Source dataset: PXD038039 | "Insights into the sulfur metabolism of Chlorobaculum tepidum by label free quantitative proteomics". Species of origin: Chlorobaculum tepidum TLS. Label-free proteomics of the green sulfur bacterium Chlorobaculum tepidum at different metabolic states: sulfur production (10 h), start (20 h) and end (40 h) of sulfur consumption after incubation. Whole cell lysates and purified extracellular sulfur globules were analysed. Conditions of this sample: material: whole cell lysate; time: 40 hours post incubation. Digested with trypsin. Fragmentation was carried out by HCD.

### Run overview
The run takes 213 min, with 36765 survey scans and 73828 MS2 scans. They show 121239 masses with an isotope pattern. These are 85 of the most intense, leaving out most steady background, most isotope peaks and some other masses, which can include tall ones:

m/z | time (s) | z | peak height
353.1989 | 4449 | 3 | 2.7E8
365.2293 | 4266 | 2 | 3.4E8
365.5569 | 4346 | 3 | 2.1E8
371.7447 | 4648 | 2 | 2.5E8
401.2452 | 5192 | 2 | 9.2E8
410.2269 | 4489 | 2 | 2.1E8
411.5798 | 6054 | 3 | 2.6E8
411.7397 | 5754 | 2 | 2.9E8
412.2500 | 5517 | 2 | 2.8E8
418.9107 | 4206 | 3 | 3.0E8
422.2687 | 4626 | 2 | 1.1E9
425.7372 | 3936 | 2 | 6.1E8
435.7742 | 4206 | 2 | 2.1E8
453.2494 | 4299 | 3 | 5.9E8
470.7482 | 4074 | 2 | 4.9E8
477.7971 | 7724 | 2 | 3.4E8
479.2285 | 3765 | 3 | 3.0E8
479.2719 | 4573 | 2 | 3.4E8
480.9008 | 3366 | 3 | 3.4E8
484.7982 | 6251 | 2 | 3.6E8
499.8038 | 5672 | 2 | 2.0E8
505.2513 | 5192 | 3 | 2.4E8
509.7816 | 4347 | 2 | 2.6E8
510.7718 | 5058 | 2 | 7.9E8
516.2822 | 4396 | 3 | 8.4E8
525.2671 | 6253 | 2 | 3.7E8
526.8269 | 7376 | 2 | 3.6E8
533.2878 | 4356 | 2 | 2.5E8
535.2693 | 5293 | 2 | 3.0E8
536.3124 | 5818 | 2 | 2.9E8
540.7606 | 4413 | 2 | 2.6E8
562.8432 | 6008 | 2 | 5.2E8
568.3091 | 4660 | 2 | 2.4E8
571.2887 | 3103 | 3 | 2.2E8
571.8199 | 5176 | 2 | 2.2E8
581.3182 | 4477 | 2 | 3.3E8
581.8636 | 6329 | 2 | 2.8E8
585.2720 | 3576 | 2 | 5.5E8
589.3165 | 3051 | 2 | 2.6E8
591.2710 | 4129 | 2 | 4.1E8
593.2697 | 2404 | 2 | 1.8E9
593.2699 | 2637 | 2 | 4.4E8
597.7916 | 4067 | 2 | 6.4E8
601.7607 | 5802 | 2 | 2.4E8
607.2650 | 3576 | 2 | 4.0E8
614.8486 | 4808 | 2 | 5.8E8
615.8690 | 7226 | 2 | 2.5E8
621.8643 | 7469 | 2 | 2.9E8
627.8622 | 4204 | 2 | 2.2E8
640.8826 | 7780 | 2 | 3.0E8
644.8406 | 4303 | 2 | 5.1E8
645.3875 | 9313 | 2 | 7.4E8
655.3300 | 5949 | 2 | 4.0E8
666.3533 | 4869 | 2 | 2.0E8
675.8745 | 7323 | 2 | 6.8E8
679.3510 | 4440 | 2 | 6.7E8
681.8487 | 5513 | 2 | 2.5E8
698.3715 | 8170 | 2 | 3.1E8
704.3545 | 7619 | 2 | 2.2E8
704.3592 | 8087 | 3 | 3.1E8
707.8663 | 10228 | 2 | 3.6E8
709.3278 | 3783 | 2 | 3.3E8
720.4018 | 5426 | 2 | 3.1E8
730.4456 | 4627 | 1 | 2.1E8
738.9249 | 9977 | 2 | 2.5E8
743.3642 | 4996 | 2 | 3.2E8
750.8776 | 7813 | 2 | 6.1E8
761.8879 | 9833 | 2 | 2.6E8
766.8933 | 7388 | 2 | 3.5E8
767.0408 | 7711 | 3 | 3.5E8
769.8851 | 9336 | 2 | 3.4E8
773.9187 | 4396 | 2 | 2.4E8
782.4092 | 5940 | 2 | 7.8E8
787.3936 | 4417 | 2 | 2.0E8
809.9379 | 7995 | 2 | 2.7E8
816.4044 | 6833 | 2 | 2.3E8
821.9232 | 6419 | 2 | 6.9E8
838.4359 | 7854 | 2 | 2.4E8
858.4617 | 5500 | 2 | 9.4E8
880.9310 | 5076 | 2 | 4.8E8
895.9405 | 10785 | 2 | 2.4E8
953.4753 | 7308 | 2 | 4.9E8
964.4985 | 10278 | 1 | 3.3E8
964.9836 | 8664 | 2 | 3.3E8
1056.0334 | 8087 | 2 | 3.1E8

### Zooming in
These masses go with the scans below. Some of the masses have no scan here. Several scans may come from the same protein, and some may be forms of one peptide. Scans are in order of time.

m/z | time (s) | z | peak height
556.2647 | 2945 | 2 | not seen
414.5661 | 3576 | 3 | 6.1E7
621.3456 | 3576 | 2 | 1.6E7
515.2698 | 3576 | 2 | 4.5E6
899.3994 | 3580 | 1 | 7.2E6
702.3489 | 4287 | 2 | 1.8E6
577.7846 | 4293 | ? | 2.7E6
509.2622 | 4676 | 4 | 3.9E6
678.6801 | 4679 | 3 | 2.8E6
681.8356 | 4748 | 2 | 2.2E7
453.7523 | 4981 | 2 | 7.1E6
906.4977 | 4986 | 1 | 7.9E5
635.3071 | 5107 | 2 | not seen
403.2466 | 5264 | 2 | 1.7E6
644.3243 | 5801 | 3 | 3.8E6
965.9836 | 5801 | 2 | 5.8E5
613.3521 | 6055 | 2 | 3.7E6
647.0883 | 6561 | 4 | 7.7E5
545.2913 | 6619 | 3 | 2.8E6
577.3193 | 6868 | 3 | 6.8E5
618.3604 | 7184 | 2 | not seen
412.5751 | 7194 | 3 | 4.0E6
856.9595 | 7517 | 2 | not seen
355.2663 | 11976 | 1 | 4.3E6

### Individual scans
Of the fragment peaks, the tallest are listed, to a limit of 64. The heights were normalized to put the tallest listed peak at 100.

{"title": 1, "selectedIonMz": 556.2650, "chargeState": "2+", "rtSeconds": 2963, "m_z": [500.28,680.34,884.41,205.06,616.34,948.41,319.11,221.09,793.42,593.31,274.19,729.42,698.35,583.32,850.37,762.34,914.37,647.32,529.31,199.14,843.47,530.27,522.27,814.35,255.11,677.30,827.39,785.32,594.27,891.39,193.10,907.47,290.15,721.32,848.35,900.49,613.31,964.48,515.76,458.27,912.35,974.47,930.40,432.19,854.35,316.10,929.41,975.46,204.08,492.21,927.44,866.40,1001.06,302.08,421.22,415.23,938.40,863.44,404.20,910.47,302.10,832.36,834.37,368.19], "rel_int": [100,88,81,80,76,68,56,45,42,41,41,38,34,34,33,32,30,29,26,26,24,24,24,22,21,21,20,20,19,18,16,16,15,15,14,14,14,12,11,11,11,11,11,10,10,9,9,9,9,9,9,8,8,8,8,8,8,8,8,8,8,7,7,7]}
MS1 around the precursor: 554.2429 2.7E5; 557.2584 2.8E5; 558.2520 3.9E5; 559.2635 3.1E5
Leading candidate: M[Oxidation]GNLSATM[Oxidation]VR
ID confidence: secure, 99%
Fragment ions: 274.19 -> y2 | 421.22 -> y3 | 522.27 -> y4 | 593.31 -> y5 | 680.34 -> y6 | 793.42 -> y7 | 907.47 -> y8 | 964.48 -> y9 | 205.06 -> b2 | 319.11 -> b3 | 432.19 -> b4 | 404.20 -> y3-NH3 | 458.27 -> y4-CH4SO | 529.31 -> y5-CH4SO | 616.34 -> y6-CH4SO | 729.42 -> y7-CH4SO | 843.47 -> y8-CH4SO | 900.49 -> y9-CH4SO | 255.11 -> b3-CH4SO | 302.08 -> b3-NH3 | 368.19 -> b4-CH4SO
Further peaks fit a co-eluting peptide: YGEDM[Oxidation]PEVR (2+, m/z 556.24): 221.09 -> b2 | 500.28 -> y4 | 647.32 -> y5 | 762.34 -> y6 | 891.39 -> y7 | 948.41 -> y8

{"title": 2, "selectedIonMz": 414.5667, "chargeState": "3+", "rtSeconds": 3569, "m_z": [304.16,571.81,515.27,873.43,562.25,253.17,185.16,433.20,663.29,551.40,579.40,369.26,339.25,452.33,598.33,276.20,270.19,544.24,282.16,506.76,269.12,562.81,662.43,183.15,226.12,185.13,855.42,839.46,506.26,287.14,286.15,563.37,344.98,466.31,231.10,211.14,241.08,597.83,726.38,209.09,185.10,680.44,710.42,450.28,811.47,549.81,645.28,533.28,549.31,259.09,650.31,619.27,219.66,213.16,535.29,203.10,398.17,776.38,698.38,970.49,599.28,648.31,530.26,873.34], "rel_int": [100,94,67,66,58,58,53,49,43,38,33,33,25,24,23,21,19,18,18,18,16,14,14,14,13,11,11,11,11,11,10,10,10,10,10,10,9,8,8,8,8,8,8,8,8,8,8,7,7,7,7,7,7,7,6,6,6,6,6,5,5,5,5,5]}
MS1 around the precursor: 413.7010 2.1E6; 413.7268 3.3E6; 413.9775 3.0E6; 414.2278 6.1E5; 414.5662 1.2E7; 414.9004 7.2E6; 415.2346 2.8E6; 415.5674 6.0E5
Leading candidate: VIRPITEEER
ID confidence: secure, 99%
Fragment ions: 304.16 -> y2 | 433.20 -> y3 | 562.25 -> y4 | 663.29 -> y5 | 776.38 -> y6 | 873.43 -> y7 | 515.27 -> y8++ | 571.81 -> y9++ | 213.16 -> b2 | 369.26 -> b3 | 185.13 -> b3++ | 466.31 -> b4 | 579.40 -> b5 | 680.44 -> b6 | 286.15 -> y2-H2O | 287.14 -> y2-NH3 | 544.24 -> y4-H2O | 645.28 -> y5-H2O | 855.42 -> y7-H2O | 506.26 -> y8-H2O++ | 506.76 -> y8-NH3++ | 562.81 -> y9-H2O++ | 662.43 -> b6-H2O | 185.16 -> a2 | 551.40 -> a5 | 183.15 -> internal PI-CO | 203.10 -> internal TE-CO | 211.14 -> internal PI | 231.10 -> internal TE | 241.08 -> internal EE-H2O | 259.09 -> internal EE | 270.19 -> internal IR

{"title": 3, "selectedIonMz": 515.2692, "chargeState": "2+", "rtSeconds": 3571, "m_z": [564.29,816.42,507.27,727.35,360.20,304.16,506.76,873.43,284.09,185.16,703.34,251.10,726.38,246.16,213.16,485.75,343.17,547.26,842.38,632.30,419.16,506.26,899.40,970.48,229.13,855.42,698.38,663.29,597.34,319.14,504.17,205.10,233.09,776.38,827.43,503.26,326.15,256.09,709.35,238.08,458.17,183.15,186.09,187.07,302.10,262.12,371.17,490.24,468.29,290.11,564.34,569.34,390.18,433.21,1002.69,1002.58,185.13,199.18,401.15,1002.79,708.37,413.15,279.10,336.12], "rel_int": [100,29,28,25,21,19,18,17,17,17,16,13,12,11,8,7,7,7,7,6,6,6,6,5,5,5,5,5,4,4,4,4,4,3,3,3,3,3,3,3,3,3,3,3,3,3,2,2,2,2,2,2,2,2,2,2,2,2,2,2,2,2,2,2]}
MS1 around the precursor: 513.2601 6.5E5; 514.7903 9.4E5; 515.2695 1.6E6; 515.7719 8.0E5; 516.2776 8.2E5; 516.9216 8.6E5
Compared with scan 2, the neutral mass is about 212.15 Da lighter. The two peak together, so the shorter may have broken off the longer in the ion source. The peaks in common include that scan's y2, y3, y5, y6 and y7. Moved by the same mass: scan 2's b6 to 468.29 (b4 here).
Leading candidate: RPITEEER
ID confidence: secure, 99%
Fragment ions: 304.16 -> y2 | 433.21 -> y3 | 663.29 -> y5 | 776.38 -> y6 | 873.43 -> y7 | 468.29 -> b4 | 597.34 -> b5 | 726.38 -> b6 | 855.42 -> b7 | 708.37 -> b6-H2O | 709.35 -> b6-NH3 | 569.34 -> a5 | 698.38 -> a6 | 827.43 -> a7 | 506.26 -> precursor-H2O++ | 506.76 -> precursor-NH3++

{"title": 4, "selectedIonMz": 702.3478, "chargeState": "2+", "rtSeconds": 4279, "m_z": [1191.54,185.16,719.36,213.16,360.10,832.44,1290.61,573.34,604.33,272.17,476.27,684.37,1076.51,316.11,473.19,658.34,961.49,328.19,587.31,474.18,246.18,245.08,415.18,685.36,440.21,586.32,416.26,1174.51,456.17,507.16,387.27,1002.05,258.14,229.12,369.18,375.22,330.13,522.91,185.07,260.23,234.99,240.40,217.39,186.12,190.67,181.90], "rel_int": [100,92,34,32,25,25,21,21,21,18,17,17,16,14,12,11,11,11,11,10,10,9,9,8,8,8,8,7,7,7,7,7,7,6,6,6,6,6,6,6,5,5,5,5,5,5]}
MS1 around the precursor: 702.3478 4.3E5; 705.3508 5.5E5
Leading candidate: IVDDEIDQTEVK
ID confidence: secure, 99%
Fragment ions: 246.18 -> y2 | 375.22 -> y3 | 476.27 -> y4 | 604.33 -> y5 | 719.36 -> y6 | 832.44 -> y7 | 961.49 -> y8 | 1076.51 -> y9 | 1191.54 -> y10 | 1290.61 -> y11 | 213.16 -> b2 | 328.19 -> b3 | 586.32 -> y5-H2O | 587.31 -> y5-NH3 | 1174.51 -> y10-NH3 | 185.16 -> a2 | 229.12 -> internal ID | 245.08 -> internal DE | 330.13 -> internal VDD | 360.10 -> internal DDE | 473.19 -> internal DDEI | 474.18 -> internal DQTE

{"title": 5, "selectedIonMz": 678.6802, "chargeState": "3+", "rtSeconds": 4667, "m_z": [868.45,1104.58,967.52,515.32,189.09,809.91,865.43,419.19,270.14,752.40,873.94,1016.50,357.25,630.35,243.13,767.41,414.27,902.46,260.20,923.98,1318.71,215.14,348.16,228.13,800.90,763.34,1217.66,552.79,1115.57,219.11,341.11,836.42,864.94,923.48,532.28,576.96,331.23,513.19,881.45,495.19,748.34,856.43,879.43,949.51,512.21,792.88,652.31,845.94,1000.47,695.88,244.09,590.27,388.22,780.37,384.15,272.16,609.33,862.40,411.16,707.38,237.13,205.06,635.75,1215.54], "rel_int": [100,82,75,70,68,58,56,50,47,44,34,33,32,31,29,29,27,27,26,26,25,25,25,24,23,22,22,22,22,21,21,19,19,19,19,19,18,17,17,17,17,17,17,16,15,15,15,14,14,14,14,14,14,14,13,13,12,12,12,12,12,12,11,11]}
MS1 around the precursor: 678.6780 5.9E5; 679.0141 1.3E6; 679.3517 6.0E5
Leading candidate: TSVQDNATLHVTHDTGPLK
ID confidence: secure, 99%
Fragment ions: 260.20 -> y2 | 357.25 -> y3 | 414.27 -> y4 | 515.32 -> y5 | 630.35 -> y6 | 767.41 -> y7 | 868.45 -> y8 | 967.52 -> y9 | 1104.58 -> y10 | 552.79 -> y10++ | 1217.66 -> y11 | 609.33 -> y11++ | 1318.71 -> y12 | 752.40 -> y14++ | 809.91 -> y15++ | 873.94 -> y16++ | 923.48 -> y17++ | 189.09 -> b2 | 949.51 -> y9-H2O | 800.90 -> y15-H2O++ | 864.94 -> y16-H2O++ | 865.43 -> y16-NH3++ | 270.14 -> b3-H2O | 215.14 -> internal TL | 228.13 -> internal VQ | 237.13 -> internal HV | 244.09 -> internal QD | 411.16 -> internal HDTG | 923.98 -> y17++ isotope

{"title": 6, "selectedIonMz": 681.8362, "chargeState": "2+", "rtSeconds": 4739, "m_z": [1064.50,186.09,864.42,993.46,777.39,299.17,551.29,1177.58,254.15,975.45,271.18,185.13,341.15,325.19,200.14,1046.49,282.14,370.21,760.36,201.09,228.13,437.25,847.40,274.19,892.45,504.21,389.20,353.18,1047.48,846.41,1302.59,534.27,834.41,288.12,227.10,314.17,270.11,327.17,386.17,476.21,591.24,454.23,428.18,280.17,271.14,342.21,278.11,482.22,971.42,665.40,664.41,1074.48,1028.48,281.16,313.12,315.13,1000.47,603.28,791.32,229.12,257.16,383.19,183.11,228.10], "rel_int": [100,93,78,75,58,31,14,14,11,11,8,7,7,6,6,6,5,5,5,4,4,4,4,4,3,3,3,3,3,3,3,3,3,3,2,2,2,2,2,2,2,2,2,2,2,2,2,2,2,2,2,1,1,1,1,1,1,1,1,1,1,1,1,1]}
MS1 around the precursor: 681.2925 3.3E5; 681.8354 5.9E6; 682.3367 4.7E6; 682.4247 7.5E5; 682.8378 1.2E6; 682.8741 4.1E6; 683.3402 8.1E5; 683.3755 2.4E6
Leading candidate: ANIAESPENYVR
ID confidence: secure, 99%
Fragment ions: 274.19 -> y2 | 437.25 -> y3 | 551.29 -> y4 | 777.39 -> y6 | 389.20 -> y6++ | 864.42 -> y7 | 993.46 -> y8 | 1064.50 -> y9 | 1177.58 -> y10 | 186.09 -> b2 | 299.17 -> b3 | 370.21 -> b4 | 257.16 -> y2-NH3 | 534.27 -> y4-NH3 | 760.36 -> y6-NH3 | 846.41 -> y7-H2O | 847.40 -> y7-NH3 | 975.45 -> y8-H2O | 1046.49 -> y9-H2O | 1047.48 -> y9-NH3 | 281.16 -> b3-H2O | 282.14 -> b3-NH3 | 353.18 -> b4-NH3 | 482.22 -> b5-NH3 | 271.18 -> a3 | 342.21 -> a4 | 185.13 -> internal IA | 200.14 -> internal NI-CO | 201.09 -> internal AE | 227.10 -> internal PE | 228.13 -> internal NI | 270.11 -> internal AES-H2O | 278.11 -> internal NY | 288.12 -> internal AES | 314.17 -> internal IAE | 341.15 -> internal PEN | 428.18 -> internal SPEN | 504.21 -> internal PENY | 603.28 -> internal PENYV

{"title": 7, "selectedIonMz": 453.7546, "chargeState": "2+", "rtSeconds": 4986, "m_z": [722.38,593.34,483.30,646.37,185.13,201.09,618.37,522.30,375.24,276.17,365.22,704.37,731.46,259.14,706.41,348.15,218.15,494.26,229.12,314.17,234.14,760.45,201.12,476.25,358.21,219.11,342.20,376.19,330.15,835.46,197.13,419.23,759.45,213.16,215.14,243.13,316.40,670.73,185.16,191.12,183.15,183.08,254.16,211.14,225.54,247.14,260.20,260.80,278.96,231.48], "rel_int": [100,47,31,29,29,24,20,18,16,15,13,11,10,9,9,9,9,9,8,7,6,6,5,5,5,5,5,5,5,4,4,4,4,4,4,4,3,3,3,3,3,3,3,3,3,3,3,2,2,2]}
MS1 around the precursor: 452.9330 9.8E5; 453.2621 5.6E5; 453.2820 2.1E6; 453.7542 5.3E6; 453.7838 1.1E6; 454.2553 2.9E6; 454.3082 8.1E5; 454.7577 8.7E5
Leading candidate: AIEAFVTR
ID confidence: secure, 99%
Fragment ions: 276.17 -> y2 | 375.24 -> y3 | 522.30 -> y4 | 593.34 -> y5 | 722.38 -> y6 | 835.46 -> y7 | 185.13 -> b2 | 314.17 -> b3 | 259.14 -> y2-NH3 | 358.21 -> y3-NH3 | 704.37 -> y6-H2O | 183.08 -> internal EA-H2O | 191.12 -> internal AF-CO | 201.09 -> internal EA | 201.12 -> internal VT | 215.14 -> internal IE-CO | 219.11 -> internal AF | 243.13 -> internal IE | 247.14 -> internal FV | 330.15 -> internal EAF-H2O | 348.15 -> internal EAF | 419.23 -> internal AFVT

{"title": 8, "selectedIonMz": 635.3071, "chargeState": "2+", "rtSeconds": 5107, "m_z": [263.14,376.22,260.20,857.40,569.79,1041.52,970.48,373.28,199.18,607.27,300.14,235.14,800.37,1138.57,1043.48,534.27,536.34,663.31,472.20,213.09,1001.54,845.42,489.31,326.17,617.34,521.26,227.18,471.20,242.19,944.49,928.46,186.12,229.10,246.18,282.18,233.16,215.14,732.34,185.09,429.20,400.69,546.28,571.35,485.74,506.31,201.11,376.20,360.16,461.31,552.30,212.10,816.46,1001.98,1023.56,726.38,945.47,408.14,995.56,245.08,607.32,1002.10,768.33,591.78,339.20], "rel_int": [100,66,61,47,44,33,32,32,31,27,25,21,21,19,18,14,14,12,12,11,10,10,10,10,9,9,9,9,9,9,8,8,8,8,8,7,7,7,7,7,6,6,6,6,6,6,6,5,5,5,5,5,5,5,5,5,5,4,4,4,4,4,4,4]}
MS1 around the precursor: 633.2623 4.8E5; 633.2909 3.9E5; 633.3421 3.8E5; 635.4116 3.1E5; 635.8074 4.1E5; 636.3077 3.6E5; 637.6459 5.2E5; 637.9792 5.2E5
Leading candidate: MPALGHEVMER
ID confidence: secure, 99%
Fragment ions: 534.27 -> y4 | 663.31 -> y5 | 800.37 -> y6 | 400.69 -> y6++ | 857.40 -> y7 | 429.20 -> y7++ | 970.48 -> y8 | 485.74 -> y8++ | 1041.52 -> y9 | 521.26 -> y9++ | 1138.57 -> y10 | 569.79 -> y10++ | 229.10 -> b2 | 300.14 -> b3 | 201.11 -> a2 | 282.18 -> internal PAL | 339.20 -> internal PALG

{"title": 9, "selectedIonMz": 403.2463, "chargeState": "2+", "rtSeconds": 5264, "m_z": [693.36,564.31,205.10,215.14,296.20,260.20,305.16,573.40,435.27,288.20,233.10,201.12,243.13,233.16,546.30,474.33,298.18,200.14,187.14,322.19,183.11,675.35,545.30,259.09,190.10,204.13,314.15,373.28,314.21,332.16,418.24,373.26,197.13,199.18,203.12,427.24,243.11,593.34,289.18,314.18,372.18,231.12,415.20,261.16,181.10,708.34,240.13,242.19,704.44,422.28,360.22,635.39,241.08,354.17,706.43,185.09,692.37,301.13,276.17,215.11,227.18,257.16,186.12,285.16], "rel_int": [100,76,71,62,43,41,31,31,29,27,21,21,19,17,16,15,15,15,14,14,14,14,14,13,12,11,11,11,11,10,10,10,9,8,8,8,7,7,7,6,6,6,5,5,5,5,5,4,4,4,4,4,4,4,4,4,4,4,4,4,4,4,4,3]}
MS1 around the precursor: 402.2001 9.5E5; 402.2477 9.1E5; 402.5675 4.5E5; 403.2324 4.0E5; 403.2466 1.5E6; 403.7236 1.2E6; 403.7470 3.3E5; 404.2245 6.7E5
Leading candidate: TMVTIIK
ID confidence: secure, 99%
Fragment ions: 260.20 -> y2 | 373.28 -> y3 | 474.33 -> y4 | 573.40 -> y5 | 704.44 -> y6 | 233.10 -> b2 | 332.16 -> b3 | 242.19 -> y2-H2O | 314.15 -> b3-H2O | 415.20 -> b4-H2O | 205.10 -> a2 | 296.20 -> internal VTI-H2O | 314.21 -> internal VTI

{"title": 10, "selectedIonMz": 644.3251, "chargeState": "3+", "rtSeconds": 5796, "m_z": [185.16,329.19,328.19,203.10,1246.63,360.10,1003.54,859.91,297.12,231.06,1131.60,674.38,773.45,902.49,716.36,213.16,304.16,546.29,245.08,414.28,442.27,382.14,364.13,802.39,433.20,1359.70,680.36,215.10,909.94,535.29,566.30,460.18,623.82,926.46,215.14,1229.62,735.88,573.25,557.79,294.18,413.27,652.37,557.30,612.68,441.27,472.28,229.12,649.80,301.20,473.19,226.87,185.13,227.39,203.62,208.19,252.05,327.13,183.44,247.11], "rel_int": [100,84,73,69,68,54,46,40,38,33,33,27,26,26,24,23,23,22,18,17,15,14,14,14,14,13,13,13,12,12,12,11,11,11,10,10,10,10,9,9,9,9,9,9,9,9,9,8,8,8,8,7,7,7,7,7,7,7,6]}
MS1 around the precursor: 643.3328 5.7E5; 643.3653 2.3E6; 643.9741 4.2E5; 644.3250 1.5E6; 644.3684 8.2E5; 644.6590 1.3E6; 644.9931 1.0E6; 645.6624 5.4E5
Against scan 4, the neutral mass is about 527.27 Da heavier. Recurring here: scan 4's b2 and b3. Shifted by that mass: that scan's y2 to 773.45 (y6 here), y3 to 902.49 (y7 here), y4 to 1003.54 (y8 here), y5 to 1131.60 (y9 here), y6 to 1246.63 (y10 here).
Leading candidate: IVDDEIDQTEVKLEER
ID confidence: secure, 99%
Fragment ions: 304.16 -> y2 | 433.20 -> y3 | 546.29 -> y4 | 674.38 -> y5 | 773.45 -> y6 | 902.49 -> y7 | 1003.54 -> y8 | 1131.60 -> y9 | 566.30 -> y9++ | 1246.63 -> y10 | 623.82 -> y10++ | 1359.70 -> y11 | 680.36 -> y11++ | 802.39 -> y13++ | 859.91 -> y14++ | 213.16 -> b2 | 328.19 -> b3 | 557.30 -> y9-H2O++ | 557.79 -> y9-NH3++ | 735.88 -> y12-H2O++ | 185.16 -> a2 | 215.10 -> internal VD | 229.12 -> internal ID | 231.06 -> internal DD | 245.08 -> internal DE | 360.10 -> internal DDE | 473.19 -> internal DDEI

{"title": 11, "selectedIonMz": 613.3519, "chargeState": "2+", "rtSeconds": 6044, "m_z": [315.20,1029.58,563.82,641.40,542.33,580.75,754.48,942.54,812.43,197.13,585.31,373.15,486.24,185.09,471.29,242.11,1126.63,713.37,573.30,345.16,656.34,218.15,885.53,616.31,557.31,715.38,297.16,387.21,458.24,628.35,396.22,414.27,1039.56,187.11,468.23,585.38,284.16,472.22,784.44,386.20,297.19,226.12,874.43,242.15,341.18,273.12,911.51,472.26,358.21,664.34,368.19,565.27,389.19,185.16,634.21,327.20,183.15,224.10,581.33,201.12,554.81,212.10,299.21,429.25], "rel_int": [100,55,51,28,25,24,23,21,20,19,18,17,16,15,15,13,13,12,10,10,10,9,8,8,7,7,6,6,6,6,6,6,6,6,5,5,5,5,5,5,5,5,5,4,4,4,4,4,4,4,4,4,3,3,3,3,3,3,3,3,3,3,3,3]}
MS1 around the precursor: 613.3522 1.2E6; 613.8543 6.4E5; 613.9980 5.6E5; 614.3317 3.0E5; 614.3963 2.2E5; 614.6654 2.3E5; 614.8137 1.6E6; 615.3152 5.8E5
Leading candidate: VPSGMLVAGVPAK
ID confidence: secure, 99%
Fragment ions: 218.15 -> y2 | 315.20 -> y3 | 414.27 -> y4 | 471.29 -> y5 | 542.33 -> y6 | 641.40 -> y7 | 754.48 -> y8 | 885.53 -> y9 | 942.54 -> y10 | 1029.58 -> y11 | 1126.63 -> y12 | 563.82 -> y12++ | 197.13 -> b2 | 284.16 -> b3 | 341.18 -> b4 | 472.22 -> b5 | 585.31 -> b6 | 812.43 -> b9 | 911.51 -> b10 | 201.12 -> y2-NH3 | 297.19 -> y3-H2O | 554.81 -> y12-H2O++ | 557.31 -> a6 | 784.44 -> a9 | 185.09 -> internal PS | 224.10 -> internal PSG-H2O | 242.11 -> internal PSG | 327.20 -> internal VAGV | 373.15 -> internal PSGM | 389.19 -> internal SGML | 486.24 -> internal PSGML

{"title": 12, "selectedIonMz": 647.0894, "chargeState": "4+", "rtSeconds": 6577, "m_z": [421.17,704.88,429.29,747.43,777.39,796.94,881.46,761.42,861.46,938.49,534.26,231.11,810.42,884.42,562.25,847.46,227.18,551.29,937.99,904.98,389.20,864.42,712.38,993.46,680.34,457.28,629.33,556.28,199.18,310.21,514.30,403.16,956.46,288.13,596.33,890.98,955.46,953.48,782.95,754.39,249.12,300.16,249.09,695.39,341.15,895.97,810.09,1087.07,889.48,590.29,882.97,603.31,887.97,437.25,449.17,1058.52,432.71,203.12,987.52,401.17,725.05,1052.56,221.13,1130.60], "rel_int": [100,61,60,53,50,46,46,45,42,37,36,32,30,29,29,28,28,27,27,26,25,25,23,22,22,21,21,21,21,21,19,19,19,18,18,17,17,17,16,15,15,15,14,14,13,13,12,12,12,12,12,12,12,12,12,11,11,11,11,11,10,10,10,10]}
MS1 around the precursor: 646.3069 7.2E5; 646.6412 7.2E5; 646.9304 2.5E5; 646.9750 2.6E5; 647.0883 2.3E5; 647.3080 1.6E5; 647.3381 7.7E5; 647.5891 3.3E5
Compared with scan 6, the neutral mass is about 1222.67 Da heavier. The peaks in common include that scan's y3, y4, y6, y6++, y7 and y8.
Leading candidate: VIRPITEEERANIAESPENYVR
ID confidence: probable, 90%
Fragment ions: 437.25 -> y3 | 551.29 -> y4 | 680.34 -> y5 | 777.39 -> y6 | 389.20 -> y6++ | 864.42 -> y7 | 432.71 -> y7++ | 993.46 -> y8 | 704.88 -> b12++ | 761.42 -> b13++ | 796.94 -> b14++ | 861.46 -> b15++ | 904.98 -> b16++ | 895.97 -> b16-H2O++ | 341.15 -> internal PEN
Further peaks fit a co-eluting peptide: M[Oxidation]TTVDGLFTAGDGVGASGHK (3+, m/z 646.30): 249.09 -> b2 | 556.28 -> y6 | 712.38 -> y8 | 884.42 -> y10 | 955.46 -> y11

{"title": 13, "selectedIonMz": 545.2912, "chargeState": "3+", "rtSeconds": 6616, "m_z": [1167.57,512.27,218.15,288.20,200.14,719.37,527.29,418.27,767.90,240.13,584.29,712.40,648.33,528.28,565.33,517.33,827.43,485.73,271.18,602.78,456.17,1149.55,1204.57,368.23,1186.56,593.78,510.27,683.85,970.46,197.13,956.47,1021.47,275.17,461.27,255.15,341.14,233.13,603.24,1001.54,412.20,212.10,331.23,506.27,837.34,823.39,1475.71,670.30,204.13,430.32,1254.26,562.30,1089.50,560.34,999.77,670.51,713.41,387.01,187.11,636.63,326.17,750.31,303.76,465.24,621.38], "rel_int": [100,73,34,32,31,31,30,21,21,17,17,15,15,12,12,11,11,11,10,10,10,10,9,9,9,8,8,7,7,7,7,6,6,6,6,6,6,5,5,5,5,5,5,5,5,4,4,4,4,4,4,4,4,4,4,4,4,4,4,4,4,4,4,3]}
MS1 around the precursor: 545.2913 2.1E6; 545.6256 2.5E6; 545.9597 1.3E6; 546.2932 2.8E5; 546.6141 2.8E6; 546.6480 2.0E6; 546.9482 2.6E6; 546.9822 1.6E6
Leading candidate: no peptide assigned

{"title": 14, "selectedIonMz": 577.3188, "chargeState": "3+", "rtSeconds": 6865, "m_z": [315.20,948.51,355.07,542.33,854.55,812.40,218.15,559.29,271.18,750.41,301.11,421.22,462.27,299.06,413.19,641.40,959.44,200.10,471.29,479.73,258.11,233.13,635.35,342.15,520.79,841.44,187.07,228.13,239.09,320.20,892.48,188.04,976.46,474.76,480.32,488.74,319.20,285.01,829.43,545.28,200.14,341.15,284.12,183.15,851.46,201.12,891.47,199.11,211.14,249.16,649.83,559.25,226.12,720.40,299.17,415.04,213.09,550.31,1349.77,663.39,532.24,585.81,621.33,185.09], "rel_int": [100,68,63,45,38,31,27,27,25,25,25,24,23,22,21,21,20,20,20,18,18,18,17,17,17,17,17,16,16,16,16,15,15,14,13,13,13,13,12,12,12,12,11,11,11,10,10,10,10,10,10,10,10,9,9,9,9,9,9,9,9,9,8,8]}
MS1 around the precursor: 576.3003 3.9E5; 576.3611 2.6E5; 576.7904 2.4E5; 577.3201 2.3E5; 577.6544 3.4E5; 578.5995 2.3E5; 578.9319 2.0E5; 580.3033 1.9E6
Relative to scan 11, this peptide measures about 504.25 Da heavier. The peaks in common include that scan's y2, y3, y5, y6 and y7. Shifted by that mass: that scan's b5 to 976.46 (b9 here).
Leading candidate: QGFRVPSGM[Oxidation]LVAGVPAK
ID confidence: probable, 90%
Fragment ions: 218.15 -> y2 | 315.20 -> y3 | 471.29 -> y5 | 542.33 -> y6 | 641.40 -> y7 | 829.43 -> b8 | 976.46 -> b9 | 488.74 -> b9++ | 545.28 -> b10++ | 200.14 -> y2-H2O | 201.12 -> y2-NH3 | 812.40 -> b8-NH3 | 959.44 -> b9-NH3 | 479.73 -> b9-H2O++ | 585.81 -> b11-H2O++ | 621.33 -> b12-H2O++ | 649.83 -> b13-H2O++ | 228.13 -> internal VAG

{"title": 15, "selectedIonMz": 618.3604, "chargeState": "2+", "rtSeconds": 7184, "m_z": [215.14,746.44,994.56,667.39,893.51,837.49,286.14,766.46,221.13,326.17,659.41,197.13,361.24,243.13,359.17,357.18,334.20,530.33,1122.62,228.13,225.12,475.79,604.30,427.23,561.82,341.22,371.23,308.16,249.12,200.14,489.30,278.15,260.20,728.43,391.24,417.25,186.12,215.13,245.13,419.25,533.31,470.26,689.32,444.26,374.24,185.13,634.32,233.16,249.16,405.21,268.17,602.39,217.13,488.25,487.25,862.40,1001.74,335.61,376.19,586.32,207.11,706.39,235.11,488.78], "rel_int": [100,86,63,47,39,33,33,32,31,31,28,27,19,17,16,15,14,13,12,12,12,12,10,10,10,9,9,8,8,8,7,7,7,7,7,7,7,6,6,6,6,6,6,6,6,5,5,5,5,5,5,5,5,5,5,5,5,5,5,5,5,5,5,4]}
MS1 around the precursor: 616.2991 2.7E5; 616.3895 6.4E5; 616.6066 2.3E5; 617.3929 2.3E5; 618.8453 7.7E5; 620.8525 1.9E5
Leading candidate: IGDLAVHIIER
ID confidence: secure, 99%
Fragment ions: 417.25 -> y3 | 530.33 -> y4 | 667.39 -> y5 | 334.20 -> y5++ | 766.46 -> y6 | 837.49 -> y7 | 419.25 -> y7++ | 475.79 -> y8++ | 533.31 -> y9++ | 1122.62 -> y10 | 561.82 -> y10++ | 286.14 -> b3 | 470.26 -> b5 | 706.39 -> b7 | 357.18 -> internal GDLA
Further peaks fit a co-eluting peptide: EITFSGLQTIK (2+, m/z 618.84): 243.13 -> b2 | 260.20 -> y2 | 361.24 -> y3 | 489.30 -> y4 | 602.39 -> y5 | 659.41 -> y6 | 746.44 -> y7 | 893.51 -> y8 | 994.56 -> y9

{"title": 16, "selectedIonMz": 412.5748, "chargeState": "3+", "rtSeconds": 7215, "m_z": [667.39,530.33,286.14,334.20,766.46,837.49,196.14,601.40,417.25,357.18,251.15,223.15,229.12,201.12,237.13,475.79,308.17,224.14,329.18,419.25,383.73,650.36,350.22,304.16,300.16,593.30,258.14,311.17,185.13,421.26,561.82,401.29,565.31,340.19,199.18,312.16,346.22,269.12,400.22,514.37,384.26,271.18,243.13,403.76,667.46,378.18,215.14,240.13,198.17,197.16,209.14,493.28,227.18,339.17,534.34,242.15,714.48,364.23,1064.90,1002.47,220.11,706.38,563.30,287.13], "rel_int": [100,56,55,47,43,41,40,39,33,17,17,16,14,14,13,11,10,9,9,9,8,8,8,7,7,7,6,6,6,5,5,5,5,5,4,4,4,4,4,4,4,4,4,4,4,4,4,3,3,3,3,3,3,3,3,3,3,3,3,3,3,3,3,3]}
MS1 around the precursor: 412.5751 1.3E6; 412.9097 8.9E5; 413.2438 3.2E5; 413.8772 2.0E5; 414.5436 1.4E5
The same neutral mass as scan 15, at another charge. Recurring here: scan 15's y4, y5, y5++, y6, y7, y7++, y8++ and y10++.
Leading candidate: IGDLAVHIIER
ID confidence: secure, 99%
Fragment ions: 304.16 -> y2 | 417.25 -> y3 | 530.33 -> y4 | 667.39 -> y5 | 334.20 -> y5++ | 766.46 -> y6 | 383.73 -> y6++ | 837.49 -> y7 | 419.25 -> y7++ | 475.79 -> y8++ | 561.82 -> y10++ | 286.14 -> b3 | 706.38 -> b7 | 287.13 -> y2-NH3 | 400.22 -> y3-NH3 | 650.36 -> y5-NH3 | 258.14 -> a3 | 185.13 -> internal LA | 199.18 -> internal II-CO | 201.12 -> internal DL-CO | 209.14 -> internal VH-CO | 215.14 -> internal IE-CO | 223.15 -> internal HI-CO | 227.18 -> internal II | 229.12 -> internal DL | 237.13 -> internal VH | 243.13 -> internal IE | 251.15 -> internal HI | 300.16 -> internal DLA | 308.17 -> internal AVH | 350.22 -> internal VHI | 357.18 -> internal GDLA | 364.23 -> internal HII | 421.26 -> internal LAVH | 493.28 -> internal HIIE

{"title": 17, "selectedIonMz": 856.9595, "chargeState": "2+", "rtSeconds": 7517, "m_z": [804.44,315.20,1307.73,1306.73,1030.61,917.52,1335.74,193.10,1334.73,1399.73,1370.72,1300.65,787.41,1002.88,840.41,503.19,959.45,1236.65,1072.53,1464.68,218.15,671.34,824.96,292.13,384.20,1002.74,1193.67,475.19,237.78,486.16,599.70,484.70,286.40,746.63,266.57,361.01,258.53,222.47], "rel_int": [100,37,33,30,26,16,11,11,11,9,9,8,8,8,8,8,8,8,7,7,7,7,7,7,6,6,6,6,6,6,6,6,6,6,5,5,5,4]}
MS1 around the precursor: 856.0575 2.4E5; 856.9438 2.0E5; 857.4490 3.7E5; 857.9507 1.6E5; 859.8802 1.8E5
Against scan 14, this peptide measures about 17.03 Da lighter. The peaks in common include that scan's y2 and y3. Shifted by that mass: that scan's b9 to 959.45.
Leading candidate: [Gln->pyro-Glu]-QGFRVPSGM[Oxidation]LVAGVPAK
ID confidence: probable, 90%
Fragment ions: 218.15 -> y2 | 315.20 -> y3 | 959.45 -> b9 | 1072.53 -> b10 | 824.96 -> precursor-CH4SO++

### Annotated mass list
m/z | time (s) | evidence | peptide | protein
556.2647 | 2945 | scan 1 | M[Oxidation]GNLSATM[Oxidation]VR | phoU
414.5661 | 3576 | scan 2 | VIRPITEEER | Acetyltransferase, CysE/LacA/LpxA/NodL family (Q8KB90)
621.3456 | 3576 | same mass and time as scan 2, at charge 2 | VIRPITEEER | Acetyltransferase, CysE/LacA/LpxA/NodL family (Q8KB90)
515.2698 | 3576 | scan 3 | RPITEEER | Acetyltransferase, CysE/LacA/LpxA/NodL family (Q8KB90)
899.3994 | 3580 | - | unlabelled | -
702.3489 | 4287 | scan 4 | IVDDEIDQTEVK | phoU
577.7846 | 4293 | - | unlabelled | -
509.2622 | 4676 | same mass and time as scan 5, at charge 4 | TSVQDNATLHVTHDTGPLK | Acetyltransferase, CysE/LacA/LpxA/NodL family (Q8KB90)
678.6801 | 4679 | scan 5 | TSVQDNATLHVTHDTGPLK | Acetyltransferase, CysE/LacA/LpxA/NodL family (Q8KB90)
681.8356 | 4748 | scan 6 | ANIAESPENYVR | Acetyltransferase, CysE/LacA/LpxA/NodL family (Q8KB90)
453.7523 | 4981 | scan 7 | AIEAFVTR | phoU
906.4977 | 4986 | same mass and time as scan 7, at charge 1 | AIEAFVTR | phoU
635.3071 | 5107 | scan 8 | MPALGHEVMER | phoU
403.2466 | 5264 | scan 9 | TMVTIIK | phoU
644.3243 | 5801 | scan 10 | IVDDEIDQTEVKLEER | phoU
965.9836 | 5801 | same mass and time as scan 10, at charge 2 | IVDDEIDQTEVKLEER | phoU
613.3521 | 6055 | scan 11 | VPSGMLVAGVPAK | Acetyltransferase, CysE/LacA/LpxA/NodL family (Q8KB90)
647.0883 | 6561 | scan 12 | VIRPITEEERANIAESPENYVR | Acetyltransferase, CysE/LacA/LpxA/NodL family (Q8KB90)
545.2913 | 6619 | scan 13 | unlabelled | -
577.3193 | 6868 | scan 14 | QGFRVPSGM[Oxidation]LVAGVPAK | Acetyltransferase, CysE/LacA/LpxA/NodL family (Q8KB90)
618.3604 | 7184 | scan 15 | IGDLAVHIIER | phoU
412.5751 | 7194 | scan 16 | IGDLAVHIIER | phoU
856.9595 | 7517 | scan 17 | [Gln->pyro-Glu]-QGFRVPSGM[Oxidation]LVAGVPAK | Acetyltransferase, CysE/LacA/LpxA/NodL family (Q8KB90)
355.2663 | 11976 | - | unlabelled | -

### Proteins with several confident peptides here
- Scans 1, 4, 7, 8, 9, 10, 15 and 16: 7 peptides of Phosphate-specific transport system accessory protein PhoU (phoU, Q8KDZ4). These scans cover residues 48-63, 80-86, 94-115, 121-130 and 132-139 of its 228 residues.
- Scans 2, 3, 5, 6, 11, 12, 14 and 17: 7 peptides of Acetyltransferase, CysE/LacA/LpxA/NodL family (CT1899, Q8KB90). These scans cover residues 48-66 and 116-154 of its 167 residues.